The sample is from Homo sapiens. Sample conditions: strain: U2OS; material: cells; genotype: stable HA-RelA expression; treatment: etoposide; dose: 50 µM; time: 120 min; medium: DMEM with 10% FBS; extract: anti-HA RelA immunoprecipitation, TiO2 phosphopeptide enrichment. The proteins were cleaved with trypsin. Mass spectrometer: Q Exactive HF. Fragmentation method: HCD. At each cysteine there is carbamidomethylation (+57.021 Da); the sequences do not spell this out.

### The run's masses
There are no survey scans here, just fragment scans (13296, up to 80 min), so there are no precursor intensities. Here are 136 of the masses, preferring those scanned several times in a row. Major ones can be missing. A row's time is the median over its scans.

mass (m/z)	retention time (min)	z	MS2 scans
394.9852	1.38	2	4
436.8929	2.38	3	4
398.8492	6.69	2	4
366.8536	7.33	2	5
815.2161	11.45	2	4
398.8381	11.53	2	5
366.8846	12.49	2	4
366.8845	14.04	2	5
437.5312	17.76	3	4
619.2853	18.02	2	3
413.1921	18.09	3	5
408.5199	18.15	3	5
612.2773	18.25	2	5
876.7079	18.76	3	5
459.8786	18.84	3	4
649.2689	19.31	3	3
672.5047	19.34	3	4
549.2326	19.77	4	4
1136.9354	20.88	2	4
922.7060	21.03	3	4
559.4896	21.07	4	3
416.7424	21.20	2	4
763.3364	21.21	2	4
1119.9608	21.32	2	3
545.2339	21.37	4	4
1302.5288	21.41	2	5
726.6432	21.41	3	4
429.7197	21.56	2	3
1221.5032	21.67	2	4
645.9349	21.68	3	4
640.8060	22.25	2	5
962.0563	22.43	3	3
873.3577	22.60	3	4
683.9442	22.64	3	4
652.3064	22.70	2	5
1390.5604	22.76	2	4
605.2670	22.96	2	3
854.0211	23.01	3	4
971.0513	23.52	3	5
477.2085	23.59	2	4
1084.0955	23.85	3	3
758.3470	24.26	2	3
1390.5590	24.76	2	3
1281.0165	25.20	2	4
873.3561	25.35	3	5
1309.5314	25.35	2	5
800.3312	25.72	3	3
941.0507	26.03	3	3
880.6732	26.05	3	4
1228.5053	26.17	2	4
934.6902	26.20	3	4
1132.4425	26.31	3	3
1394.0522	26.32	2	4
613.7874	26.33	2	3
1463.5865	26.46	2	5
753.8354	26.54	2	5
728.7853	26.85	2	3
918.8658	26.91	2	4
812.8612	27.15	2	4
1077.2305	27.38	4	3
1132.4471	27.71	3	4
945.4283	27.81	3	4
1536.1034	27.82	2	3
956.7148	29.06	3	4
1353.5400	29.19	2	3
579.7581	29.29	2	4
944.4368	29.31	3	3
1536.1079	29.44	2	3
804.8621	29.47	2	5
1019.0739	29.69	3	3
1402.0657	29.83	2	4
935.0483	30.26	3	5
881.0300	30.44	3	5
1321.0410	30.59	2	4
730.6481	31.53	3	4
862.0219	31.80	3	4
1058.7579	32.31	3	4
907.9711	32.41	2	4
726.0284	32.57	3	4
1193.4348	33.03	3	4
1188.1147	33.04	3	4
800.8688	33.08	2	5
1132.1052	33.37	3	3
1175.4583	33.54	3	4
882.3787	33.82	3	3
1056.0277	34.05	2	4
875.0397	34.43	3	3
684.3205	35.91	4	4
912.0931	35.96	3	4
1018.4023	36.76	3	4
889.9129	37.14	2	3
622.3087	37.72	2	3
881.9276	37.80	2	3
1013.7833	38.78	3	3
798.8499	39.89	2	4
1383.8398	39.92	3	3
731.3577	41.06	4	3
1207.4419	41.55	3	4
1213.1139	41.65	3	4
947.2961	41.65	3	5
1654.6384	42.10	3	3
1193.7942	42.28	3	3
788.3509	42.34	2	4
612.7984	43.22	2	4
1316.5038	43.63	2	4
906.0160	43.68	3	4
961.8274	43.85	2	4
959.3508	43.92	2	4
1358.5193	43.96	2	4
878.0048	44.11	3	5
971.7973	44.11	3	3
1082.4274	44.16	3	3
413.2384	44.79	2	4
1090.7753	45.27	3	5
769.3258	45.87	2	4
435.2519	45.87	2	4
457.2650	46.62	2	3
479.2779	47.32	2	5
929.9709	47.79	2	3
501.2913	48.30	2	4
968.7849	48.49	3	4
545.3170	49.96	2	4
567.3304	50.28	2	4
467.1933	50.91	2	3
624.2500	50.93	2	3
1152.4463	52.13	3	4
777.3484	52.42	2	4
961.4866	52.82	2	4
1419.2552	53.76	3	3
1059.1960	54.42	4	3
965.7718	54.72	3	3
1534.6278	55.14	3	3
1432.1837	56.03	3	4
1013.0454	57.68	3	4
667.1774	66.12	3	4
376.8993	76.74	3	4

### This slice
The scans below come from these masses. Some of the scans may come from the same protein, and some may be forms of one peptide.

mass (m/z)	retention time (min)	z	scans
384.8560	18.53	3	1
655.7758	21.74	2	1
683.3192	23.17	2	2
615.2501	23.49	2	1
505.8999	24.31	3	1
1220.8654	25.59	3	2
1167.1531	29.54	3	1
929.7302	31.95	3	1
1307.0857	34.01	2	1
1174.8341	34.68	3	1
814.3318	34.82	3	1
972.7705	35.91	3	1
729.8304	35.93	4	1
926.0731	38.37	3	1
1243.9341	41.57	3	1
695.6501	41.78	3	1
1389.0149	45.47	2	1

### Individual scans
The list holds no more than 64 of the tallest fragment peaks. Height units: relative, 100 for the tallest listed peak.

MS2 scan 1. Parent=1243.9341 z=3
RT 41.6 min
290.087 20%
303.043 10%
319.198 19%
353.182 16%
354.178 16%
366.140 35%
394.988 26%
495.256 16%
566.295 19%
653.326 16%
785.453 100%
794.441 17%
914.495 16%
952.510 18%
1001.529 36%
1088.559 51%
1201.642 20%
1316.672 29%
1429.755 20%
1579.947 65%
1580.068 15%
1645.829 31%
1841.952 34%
Peak assignments:
| m/z | ion |
|---|---|
| 319.20 | y3 +TAK |
| 785.45 | y7 |
| 914.50 | y8 +E |
| 1001.53 | y9 +S |
| 1088.56 | y10 +S |
| 1201.64 | y11 +L |
| 1316.67 | y12 +D |
| 1429.76 | y13 +L |
| 1645.83 | y15 +SE |
| 1841.95 | y17 +PV |
| 794.44 | b9 |
| 952.51 | b11 +AS |
| 353.18 | int. SPPA |
| 354.18 | int. PQQ |
| 495.26 | int. PPASAA |
Peptide matches:
#1 LVSPPASAAASSPSSSPS[+79.9663]PQPVSELDLSSEPQQLTAK isolated at M+2 [0.30]
#2 LVSPPASAAASSPSSS[+79.9663]PSPQPVSELDLSSEPQQLTAK isolated at M+2 [0.30]
#3 LVSPPASAAASS[+79.9663]PSSSPSPQPVSELDLSSEPQQLTAK isolated at M+2 [0.10]
#4 LVSPPASAAASSPSS[+79.9663]SPSPQPVSELDLSSEPQQLTAK isolated at M+2 [0.05]
The site of the modification is ambiguous.

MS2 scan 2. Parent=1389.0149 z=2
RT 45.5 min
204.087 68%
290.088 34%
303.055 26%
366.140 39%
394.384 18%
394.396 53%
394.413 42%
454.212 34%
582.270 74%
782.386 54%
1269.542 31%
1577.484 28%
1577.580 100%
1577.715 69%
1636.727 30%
Peak assignments:
| m/z | ion |
|---|---|
| 454.21 | y3 +CFK |
| 582.27 | y5 +GA |
| 782.39 | y7 +SL |
| 1269.54 | y11 |
| 1636.73 | y15-H3PO4 |
Peptide matches:
#1 TES[+79.9663]EEEEENAS[+79.9663]LDEQDSLGACFK [0.35]
#2 T[+79.9663]ESEEEEENAS[+79.9663]LDEQDSLGACFK [0.25]
The site of the modification is ambiguous.

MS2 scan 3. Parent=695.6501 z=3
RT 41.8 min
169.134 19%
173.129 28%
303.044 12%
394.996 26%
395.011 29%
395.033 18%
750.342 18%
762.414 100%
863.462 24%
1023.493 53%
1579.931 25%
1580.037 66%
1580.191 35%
Peak assignments:
| m/z | ion |
|---|---|
| 762.41 | y6 |
| 863.46 | y7 +T |
| 1023.49 | y8 +C |
| 173.13 | a2 |
Peptide matches:
#1 TVDSQGPT[+79.9663]PVCTPTFLER [0.30]
#2 TVDS[+79.9663]QGPTPVCTPTFLER [0.15]
#3 T[+79.9663]VDSQGPTPVCTPTFLER [0.10]
The site of the modification is ambiguous.

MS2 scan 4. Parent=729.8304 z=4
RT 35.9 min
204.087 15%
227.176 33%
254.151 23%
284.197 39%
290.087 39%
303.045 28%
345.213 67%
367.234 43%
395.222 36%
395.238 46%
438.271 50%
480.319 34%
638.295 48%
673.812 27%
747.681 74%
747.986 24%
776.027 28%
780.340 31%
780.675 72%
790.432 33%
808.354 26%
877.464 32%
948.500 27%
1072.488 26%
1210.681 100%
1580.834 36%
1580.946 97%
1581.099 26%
Peak assignments:
| m/z | ion |
|---|---|
| 345.21 | y3 +PTK |
| 790.43 | y7 |
| 877.46 | y8 +S |
| 948.50 | y9 +A |
| 747.99 | y21+++ |
| 780.34 | y22+++ +P |
| 227.18 | b2 +LL |
| 284.20 | b3 +G |
| 1072.49 | y21-H3PO4++ |
| 480.32 | b5-H3PO4 |
| 780.68 | y22+++ M+1 |
Peptide matches:
#1 LLGLT[+79.9663]PPEGGAGDRS[+79.9663]EEEASSTEKPTK [0.90]

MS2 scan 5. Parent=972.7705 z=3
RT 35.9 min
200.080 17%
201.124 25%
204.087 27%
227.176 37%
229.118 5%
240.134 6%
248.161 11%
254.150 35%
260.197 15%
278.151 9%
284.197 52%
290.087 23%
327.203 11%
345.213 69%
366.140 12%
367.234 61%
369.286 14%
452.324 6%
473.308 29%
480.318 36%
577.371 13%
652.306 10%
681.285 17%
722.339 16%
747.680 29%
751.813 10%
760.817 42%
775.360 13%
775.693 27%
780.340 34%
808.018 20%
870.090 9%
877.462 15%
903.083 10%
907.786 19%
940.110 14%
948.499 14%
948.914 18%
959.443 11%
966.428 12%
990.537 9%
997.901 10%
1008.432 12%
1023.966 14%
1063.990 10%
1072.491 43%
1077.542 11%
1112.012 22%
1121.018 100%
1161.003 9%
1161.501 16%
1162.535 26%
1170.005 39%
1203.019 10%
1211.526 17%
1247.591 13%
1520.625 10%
The same neutral mass as scan 4, at another charge and at about the same time. Shared peaks include that scan's b2, b3, y3, y8 and y9.
Peak assignments:
| m/z | ion |
|---|---|
| 248.16 | y2 +TK |
| 345.21 | y3 +P |
| 473.31 | y4 +K |
| 877.46 | y8 |
| 948.50 | y9 +A |
| 1077.54 | y10 +E |
| 751.81 | y13++ +S[+79.9663]EE |
| 1008.43 | y19++ |
| 1170.01 | y22++ +PPE |
| 227.18 | b2 +LL |
| 284.20 | b3 +G |
| 327.20 | y3-H2O |
| 959.44 | y19-H3PO4++ |
| 1023.97 | y20-H3PO4++ |
| 1072.49 | y21-H3PO4++ |
| 1121.02 | y22-H3PO4++ |
| 1161.00 | y22-H2O++ |
| 1161.50 | y22-NH3++ |
| 1211.53 | y23-H3PO4++ |
| 480.32 | b5-H3PO4 |
| 577.37 | b6-H3PO4 |
| 940.11 | prec-H3PO4+++ |
Peptide matches:
#1 LLGLT[+79.9663]PPEGGAGDRS[+79.9663]EEEASSTEKPTK [0.99]

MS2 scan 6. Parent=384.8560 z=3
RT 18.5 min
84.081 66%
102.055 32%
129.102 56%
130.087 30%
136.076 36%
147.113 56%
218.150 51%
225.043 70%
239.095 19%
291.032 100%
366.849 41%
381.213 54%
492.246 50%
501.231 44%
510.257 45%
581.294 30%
Peak assignments:
| m/z | ion |
|---|---|
| 147.11 | y1 +K |
| 218.15 | y2 +A |
| 381.21 | y3 +Y |
| 510.26 | y4 +E |
| 581.29 | y5 +A |
| 501.23 | b4 |
| 129.10 | y1-H2O |
| 130.09 | y1-NH3 |
| 492.25 | y4-H2O |
| 84.08 | Imm-K-NH3 |
| 102.06 | Imm-E |
| 136.08 | Imm-Y |
Peptide matches:
#1 NKEEAAEYAK [0.99]

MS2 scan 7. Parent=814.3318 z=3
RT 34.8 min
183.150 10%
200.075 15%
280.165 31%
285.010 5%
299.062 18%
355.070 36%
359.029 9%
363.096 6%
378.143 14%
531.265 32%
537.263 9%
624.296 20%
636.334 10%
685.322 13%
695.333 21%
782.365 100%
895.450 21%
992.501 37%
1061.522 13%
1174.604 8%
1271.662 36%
Peak assignments:
| m/z | ion |
|---|---|
| 537.26 | y5 |
| 624.30 | y6 +S |
| 695.33 | y7 +A |
| 782.37 | y8 +S |
| 895.45 | y9 +I |
| 992.50 | y10 +P |
| 685.32 | y13++ +PLS[+79.9663] |
| 363.10 | b3 +CSD |
| 1061.52 | y11-H3PO4 |
| 531.27 | y11-H3PO4++ |
| 1174.60 | y12-H3PO4 |
| 1271.66 | y13-H3PO4 |
| 636.33 | y13-H3PO4++ |
| 378.14 | int. PLS[+79.9663] |
Peptide matches:
#1 CSDNSSYEEPLS[+79.9663]PISASSSTSR [0.90]

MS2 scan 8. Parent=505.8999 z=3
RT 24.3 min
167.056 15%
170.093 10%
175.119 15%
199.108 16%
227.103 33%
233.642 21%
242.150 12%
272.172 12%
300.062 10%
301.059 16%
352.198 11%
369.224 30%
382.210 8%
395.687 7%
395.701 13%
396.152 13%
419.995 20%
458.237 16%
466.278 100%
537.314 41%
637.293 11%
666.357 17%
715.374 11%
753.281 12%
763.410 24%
Peak assignments:
| m/z | ion |
|---|---|
| 175.12 | y1 +R |
| 272.17 | y2 +P |
| 369.22 | y3 +P |
| 466.28 | y4 +P |
| 233.64 | y4++ |
| 537.31 | y5 +A |
| 666.36 | y6 +E |
| 763.41 | y7 +P |
| 382.21 | y7++ |
| 242.15 | b2 +LQ |
| 753.28 | b6 |
| 352.20 | y3-NH3 |
| 199.11 | int. EP-CO |
| 227.10 | int. EP |
Peptide matches:
#1 LQS[+79.9663]SQEPEAPPPR [0.55]
#2 LQSS[+79.9663]QEPEAPPPR [0.45]
The site of the modification is ambiguous.

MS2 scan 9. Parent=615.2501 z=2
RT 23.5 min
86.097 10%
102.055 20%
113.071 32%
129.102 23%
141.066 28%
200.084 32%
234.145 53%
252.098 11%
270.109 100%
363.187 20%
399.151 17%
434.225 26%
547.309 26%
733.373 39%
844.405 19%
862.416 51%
Peak assignments:
| m/z | ion |
|---|---|
| 234.15 | y2 +SK |
| 363.19 | y3 +E |
| 434.23 | y4 +A |
| 547.31 | y5 +L |
| 733.37 | y7 +GE |
| 862.42 | y8 +E |
| 129.10 | y1-H2O |
| 844.41 | y8-H2O |
| 141.07 | b2-H3PO4 |
| 270.11 | b3-H3PO4 |
| 399.15 | b4-H3PO4 |
| 86.10 | Imm-L/I |
| 102.06 | Imm-E |
Peptide matches:
#1 S[+79.9663]AEEGELAESK [0.99]

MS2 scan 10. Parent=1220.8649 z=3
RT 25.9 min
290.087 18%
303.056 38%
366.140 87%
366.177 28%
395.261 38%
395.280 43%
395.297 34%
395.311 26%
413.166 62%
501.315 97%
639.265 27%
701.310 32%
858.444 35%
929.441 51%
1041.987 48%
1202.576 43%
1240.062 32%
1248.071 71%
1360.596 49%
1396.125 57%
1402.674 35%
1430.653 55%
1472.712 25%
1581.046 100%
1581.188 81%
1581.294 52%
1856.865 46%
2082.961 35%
Peak assignments:
| m/z | ion |
|---|---|
| 501.32 | y4 |
| 858.44 | y7 +NQD |
| 1202.58 | y10 +SQE |
| 1472.71 | y13 +AAQ |
| 1856.87 | y17 |
| 2082.96 | y19 +PE |
| 1041.99 | y19++ |
| 1248.07 | y23++ |
| 701.31 | b7 |
| 1430.65 | y27-H3PO4++ |
| 413.17 | b4-NH3 |
| 639.27 | int. PADEPE |
Peptide matches:
#1 AQETEAAPS[+79.9663]QAPADEPEPESAAAQSQENQDTRPK isolated at M+2 [0.55]

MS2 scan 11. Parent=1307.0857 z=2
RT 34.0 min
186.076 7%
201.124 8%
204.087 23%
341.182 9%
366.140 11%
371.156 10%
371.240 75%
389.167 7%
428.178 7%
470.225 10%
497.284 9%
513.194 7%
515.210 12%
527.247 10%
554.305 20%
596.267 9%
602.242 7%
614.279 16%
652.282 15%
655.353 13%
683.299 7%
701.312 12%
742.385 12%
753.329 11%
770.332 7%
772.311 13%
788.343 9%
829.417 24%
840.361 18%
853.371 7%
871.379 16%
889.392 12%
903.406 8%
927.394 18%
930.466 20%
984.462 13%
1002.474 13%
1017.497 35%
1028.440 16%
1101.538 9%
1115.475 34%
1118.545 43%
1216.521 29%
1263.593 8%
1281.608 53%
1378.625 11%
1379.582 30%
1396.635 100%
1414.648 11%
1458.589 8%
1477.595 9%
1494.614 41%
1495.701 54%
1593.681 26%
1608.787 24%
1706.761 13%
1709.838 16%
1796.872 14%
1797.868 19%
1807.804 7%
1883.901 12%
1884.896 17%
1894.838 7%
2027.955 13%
Peak assignments:
| m/z | ion |
|---|---|
| 371.24 | y3 +PVR |
| 652.28 | y6 +GGS[+79.9663] |
| 753.33 | y7 +T |
| 840.36 | y8 +S |
| 927.39 | y9 +S |
| 1028.44 | y10 +T |
| 1115.48 | y11 +S |
| 1216.52 | y12 +T |
| 1379.58 | y13 +Y |
| 1494.61 | y14 +D |
| 1593.68 | y15 +V |
| 1706.76 | y16 +L |
| 1807.80 | y17 +T |
| 1894.84 | y18 +S |
| 201.12 | b2 +VT |
| 497.28 | y5-H3PO4 |
| 554.31 | y6-H3PO4 |
| 655.35 | y7-H3PO4 |
| 742.39 | y8-H3PO4 |
| 829.42 | y9-H3PO4 |
| 930.47 | y10-H3PO4 |
| 1017.50 | y11-H3PO4 |
| 1118.55 | y12-H3PO4 |
| 1281.61 | y13-H3PO4 |
| 1396.64 | y14-H3PO4 |
| 1477.60 | y14-NH3 |
| 1495.70 | y15-H3PO4 |
| 1608.79 | y16-H3PO4 |
| 1709.84 | y17-H3PO4 |
| 1796.87 | y18-H3PO4 |
| 1883.90 | y19-H3PO4 |
| 2027.96 | y21-H3PO4 |
| 341.18 | b4-H2O |
| 470.23 | b5-H2O |
| 527.25 | b6-H2O |
| 614.28 | b7-H2O |
| 701.31 | b8-H2O |
| 788.34 | b9-H2O |
| 889.39 | b10-H2O |
| 1002.47 | b11-H2O |
| 1101.54 | b12-H2O |
| 389.17 | int. TGTE |
| 1797.87 | y18-H3PO4 M+1 |
| 1884.90 | y19-H3PO4 M+1 |
Peptide matches:
#1 VTGTEGSSSTLVDYTSTSSTGGS[+79.9663]PVR [0.99]

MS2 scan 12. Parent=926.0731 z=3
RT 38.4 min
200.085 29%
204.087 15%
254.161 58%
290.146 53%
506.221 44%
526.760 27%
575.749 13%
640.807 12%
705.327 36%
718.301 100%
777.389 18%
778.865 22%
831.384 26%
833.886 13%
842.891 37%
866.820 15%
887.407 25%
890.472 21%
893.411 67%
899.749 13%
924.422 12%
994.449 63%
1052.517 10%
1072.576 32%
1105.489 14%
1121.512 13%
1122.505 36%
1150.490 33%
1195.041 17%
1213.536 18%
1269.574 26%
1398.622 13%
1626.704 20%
Peak assignments:
| m/z | ion |
|---|---|
| 290.15 | y2 +DR |
| 506.22 | y4 +TD |
| 718.30 | y6 +PD |
| 831.38 | y7 +L |
| 994.45 | y8 +Y |
| 1122.51 | y9 +Q |
| 1269.57 | y10 +F |
| 1398.62 | y11 +E |
| 1626.70 | y13 +PM |
| 254.16 | b2 +RP |
| 1150.49 | b9 |
| 575.75 | b9++ |
| 1105.49 | y9-NH3 |
| 1052.52 | b9-H3PO4 |
| 526.76 | b9-H3PO4++ |
| 640.81 | b11-H3PO4++ |
| 705.33 | b12-H3PO4++ |
| 778.87 | b13-H3PO4++ |
| 842.89 | b14-H3PO4++ |
| 924.42 | b15-H3PO4++ |
| 1195.04 | b20-H3PO4++ |
| 893.41 | prec-H3PO4+++ |
Peptide matches:
#1 RPS[+79.9663]DRELSEPMEFQYLPDTDDR [0.60]
#2 RPSDRELS[+79.9663]EPMEFQYLPDTDDR [0.30]
The site of the modification is ambiguous.

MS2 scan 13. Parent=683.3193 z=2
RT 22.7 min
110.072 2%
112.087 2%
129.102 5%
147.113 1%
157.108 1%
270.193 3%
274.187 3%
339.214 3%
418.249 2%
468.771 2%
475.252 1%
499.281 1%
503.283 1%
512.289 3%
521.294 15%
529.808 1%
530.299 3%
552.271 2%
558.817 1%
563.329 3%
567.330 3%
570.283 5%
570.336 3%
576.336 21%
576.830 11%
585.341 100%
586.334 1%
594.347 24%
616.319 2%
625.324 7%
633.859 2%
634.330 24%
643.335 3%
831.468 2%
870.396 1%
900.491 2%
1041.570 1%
Peak assignments:
| m/z | ion |
|---|---|
| 147.11 | y1 +K |
| 270.19 | b2 +RL |
| 129.10 | y1-H2O |
| 475.25 | y5-H3PO4 |
| 831.47 | y8-H3PO4 |
| 339.21 | b3-H3PO4 |
| 634.33 | prec-H3PO4++ |
| 112.09 | Imm-R-NH3 |
Peptide matches:
#1 RLS[+79.9663]SLRASTS[+79.9663]K [0.45]
#2 RLS[+79.9663]SLRAS[+79.9663]TSK [0.25]
#3 RLS[+79.9663]SLRAST[+79.9663]SK [0.10]
#4 RLS[+79.9663]S[+79.9663]LRASTSK [0.05]
The site of the modification is ambiguous.

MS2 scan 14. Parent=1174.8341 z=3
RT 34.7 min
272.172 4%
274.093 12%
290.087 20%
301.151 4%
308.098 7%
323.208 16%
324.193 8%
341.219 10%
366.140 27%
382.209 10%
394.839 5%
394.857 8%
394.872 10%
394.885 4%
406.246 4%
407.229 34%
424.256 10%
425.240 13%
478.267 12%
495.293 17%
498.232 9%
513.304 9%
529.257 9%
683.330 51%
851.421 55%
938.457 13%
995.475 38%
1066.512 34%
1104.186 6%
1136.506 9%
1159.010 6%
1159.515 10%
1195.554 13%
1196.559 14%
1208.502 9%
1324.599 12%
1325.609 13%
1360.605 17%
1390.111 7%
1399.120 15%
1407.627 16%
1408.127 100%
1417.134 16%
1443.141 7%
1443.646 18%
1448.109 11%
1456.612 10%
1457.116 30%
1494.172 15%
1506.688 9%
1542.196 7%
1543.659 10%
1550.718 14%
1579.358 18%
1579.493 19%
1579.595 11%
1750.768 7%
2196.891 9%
Peak assignments:
| m/z | ion |
|---|---|
| 272.17 | y2 +PR |
| 529.26 | y4 +PC |
| 683.33 | y6 +PG |
| 851.42 | y8 +PA |
| 938.46 | y9 +S |
| 995.48 | y10 +G |
| 1066.51 | y11 +A |
| 1195.55 | y12 +E |
| 1324.60 | y13 +E |
| 341.22 | b3 +QVL |
| 513.30 | b5 +TA |
| 1750.77 | y17-H3PO4 |
| 1208.50 | y22-NH3++ |
| 1456.61 | y28-H3PO4++ |
| 323.21 | b3-H2O |
| 324.19 | b3-NH3 |
| 424.26 | b4-H2O |
| 425.24 | b4-NH3 |
| 495.29 | b5-H2O |
| 1196.56 | y12 M+1 |
| 1325.61 | y13 M+1 |
| 1457.12 | y28-H3PO4++ M+1 |
Peptide matches:
#1 QVLTAPGS[+79.9663]AGQPRSEDEDS[+79.9663]LEEAGSPAPGPCPR [0.50]
#2 QVLTAPGSAGQPRS[+79.9663]EDEDS[+79.9663]LEEAGSPAPGPCPR [0.30]
#3 QVLTAPGS[+79.9663]AGQPRS[+79.9663]EDEDSLEEAGSPAPGPCPR [0.10]
The site of the modification is ambiguous.

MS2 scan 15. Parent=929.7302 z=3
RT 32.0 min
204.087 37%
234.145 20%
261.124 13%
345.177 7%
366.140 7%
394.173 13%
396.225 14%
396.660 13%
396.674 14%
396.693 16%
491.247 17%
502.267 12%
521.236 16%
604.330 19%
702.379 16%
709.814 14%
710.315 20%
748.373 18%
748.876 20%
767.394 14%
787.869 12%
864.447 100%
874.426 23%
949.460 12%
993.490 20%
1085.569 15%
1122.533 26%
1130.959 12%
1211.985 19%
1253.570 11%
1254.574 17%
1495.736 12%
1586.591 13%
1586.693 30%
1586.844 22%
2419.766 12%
Peak assignments:
| m/z | ion |
|---|---|
| 234.15 | y2 +SK |
| 491.25 | y4 +QE |
| 604.33 | y5 +L |
| 767.39 | y6 +Y |
| 864.45 | y7 +P |
| 993.49 | y8 +E |
| 1122.53 | y9 +E |
| 1253.57 | y10 +M |
| 345.18 | y3-H2O |
| 502.27 | int. PYLQ |
| 1254.57 | y10 M+1 |
Peptide matches:
#1 LPQQDHTTTTDS[+79.9663]EMEEPYLQESK [0.30]
#2 LPQQDHT[+79.9663]TTTDSEMEEPYLQESK [0.15]
#3 LPQQDHTT[+79.9663]TTDSEMEEPYLQESK [0.15]
#4 LPQQDHTTT[+79.9663]TDSEMEEPYLQESK [0.15]
The site of the modification is ambiguous.

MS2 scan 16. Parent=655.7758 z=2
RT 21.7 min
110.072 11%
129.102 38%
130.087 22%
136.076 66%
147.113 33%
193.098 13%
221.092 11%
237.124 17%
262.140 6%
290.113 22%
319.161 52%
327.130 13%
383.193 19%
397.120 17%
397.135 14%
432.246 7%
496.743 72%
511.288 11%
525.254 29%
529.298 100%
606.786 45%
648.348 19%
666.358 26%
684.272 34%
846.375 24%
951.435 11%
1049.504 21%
Peak assignments:
| m/z | ion |
|---|---|
| 147.11 | y1 +K |
| 262.14 | y2 +D |
| 319.16 | y3 +G |
| 432.25 | y4 +I |
| 529.30 | y5 +P |
| 666.36 | y6 +H |
| 221.09 | b2 +YG |
| 129.10 | y1-H2O |
| 130.09 | y1-NH3 |
| 511.29 | y5-H2O |
| 648.35 | y6-H2O |
| 496.74 | y9-H3PO4++ |
| 1049.50 | y10-H3PO4 |
| 525.25 | y10-H3PO4++ |
| 290.11 | b3-H3PO4 |
| 684.27 | b6-H3PO4 |
| 951.44 | b9-H3PO4 |
| 193.10 | a2 |
| 606.79 | prec-H3PO4++ |
| 383.19 | int. PIGD |
| 110.07 | Imm-H |
| 136.08 | Imm-Y |
Peptide matches:
#1 YGS[+79.9663]QEHPIGDK [0.99]

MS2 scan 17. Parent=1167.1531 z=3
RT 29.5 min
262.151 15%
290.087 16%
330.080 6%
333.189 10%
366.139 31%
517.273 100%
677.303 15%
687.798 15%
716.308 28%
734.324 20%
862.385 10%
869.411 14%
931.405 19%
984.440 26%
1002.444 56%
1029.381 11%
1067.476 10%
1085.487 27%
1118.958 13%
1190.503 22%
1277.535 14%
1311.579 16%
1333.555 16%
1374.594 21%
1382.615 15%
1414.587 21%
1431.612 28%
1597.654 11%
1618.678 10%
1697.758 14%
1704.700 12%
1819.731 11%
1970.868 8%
Peak assignments:
| m/z | ion |
|---|---|
| 262.15 | y2 +SR |
| 333.19 | y3 +A |
| 517.27 | y5 +PS |
| 677.30 | y6 +C |
| 734.32 | y7 +G |
| 862.39 | y8 +Q |
| 1029.38 | y9 +S[+79.9663] |
| 869.41 | b9 |
| 984.44 | b10 +D |
| 1085.49 | b11 +T |
| 1311.58 | b13 +PE |
| 1382.62 | b14 +A |
| 1697.76 | b17 +SLD |
| 1970.87 | b20 +SGE |
| 716.31 | y7-H2O |
| 931.41 | y9-H3PO4 |
| 1002.44 | y10-H3PO4 |
| 1190.50 | y12-H3PO4 |
| 1277.54 | y13-H3PO4 |
| 1374.59 | y14-H3PO4 |
| 687.80 | y14-H3PO4++ |
| 1431.61 | y15-H3PO4 |
| 1704.70 | y18-H3PO4 |
| 1819.73 | y19-H3PO4 |
| 1414.59 | y29-H3PO4++ |
| 1067.48 | b11-H2O |
Peptide matches:
#1 LQGTSSHSADTPEASLDSGEGPSGMAS[+79.9663]QGCPSASR [0.99]

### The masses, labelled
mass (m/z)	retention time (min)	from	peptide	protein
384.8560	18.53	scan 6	NKEEAAEYAK	RPS6
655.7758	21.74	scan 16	YGS[+79.9663]QEHPIGDK	RASA3
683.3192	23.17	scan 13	RLS[+79.9663]SLRASTS[+79.9663]K (site uncertain)	RPS6
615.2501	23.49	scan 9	S[+79.9663]AEEGELAESK	TNKS1BP1
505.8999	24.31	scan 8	LQS[+79.9663]SQEPEAPPPR (site uncertain)	MAGED2
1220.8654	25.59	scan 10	AQETEAAPS[+79.9663]QAPADEPEPESAAAQSQENQDTRPK isolated at M+2 (uncertain)	MAGED2, if the peptide is right
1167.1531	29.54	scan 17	LQGTSSHSADTPEASLDSGEGPSGMAS[+79.9663]QGCPSASR	DAXX
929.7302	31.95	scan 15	LPQQDHTTTTDS[+79.9663]EMEEPYLQESK (only a guess)	PHC2, if the peptide is right
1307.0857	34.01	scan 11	VTGTEGSSSTLVDYTSTSSTGGS[+79.9663]PVR	RBBP6
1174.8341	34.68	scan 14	QVLTAPGS[+79.9663]AGQPRSEDEDS[+79.9663]LEEAGSPAPGPCPR (site uncertain)	KLHDC4
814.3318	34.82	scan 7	CSDNSSYEEPLS[+79.9663]PISASSSTSR	PHC2
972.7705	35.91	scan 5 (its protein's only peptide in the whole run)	LLGLT[+79.9663]PPEGGAGDRS[+79.9663]EEEASSTEKPTK	NOL12 (rests on one peptide)
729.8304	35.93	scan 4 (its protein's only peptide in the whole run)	LLGLT[+79.9663]PPEGGAGDRS[+79.9663]EEEASSTEKPTK	NOL12 (rests on one peptide)
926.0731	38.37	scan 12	RPS[+79.9663]DRELSEPMEFQYLPDTDDR (site uncertain)	RELA
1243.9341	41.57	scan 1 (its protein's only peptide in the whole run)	LVSPPASAAASSPSSSPS[+79.9663]PQPVSELDLSSEPQQLTAK isolated at M+2 (only a guess)	LSM14B (or a close relative), if the peptide is right (rests on one peptide)
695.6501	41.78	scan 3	TVDSQGPT[+79.9663]PVCTPTFLER (only a guess)	NIFK, if the peptide is right
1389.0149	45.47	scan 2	TES[+79.9663]EEEEENAS[+79.9663]LDEQDSLGACFK (only a guess)	PHF8, if the peptide is right

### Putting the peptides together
- Scans 6 and 13: 2 peptides of Small ribosomal subunit protein eS6 (RPS6, P62753). These scans cover residues 202-211 and 233-243 of its 249 residues.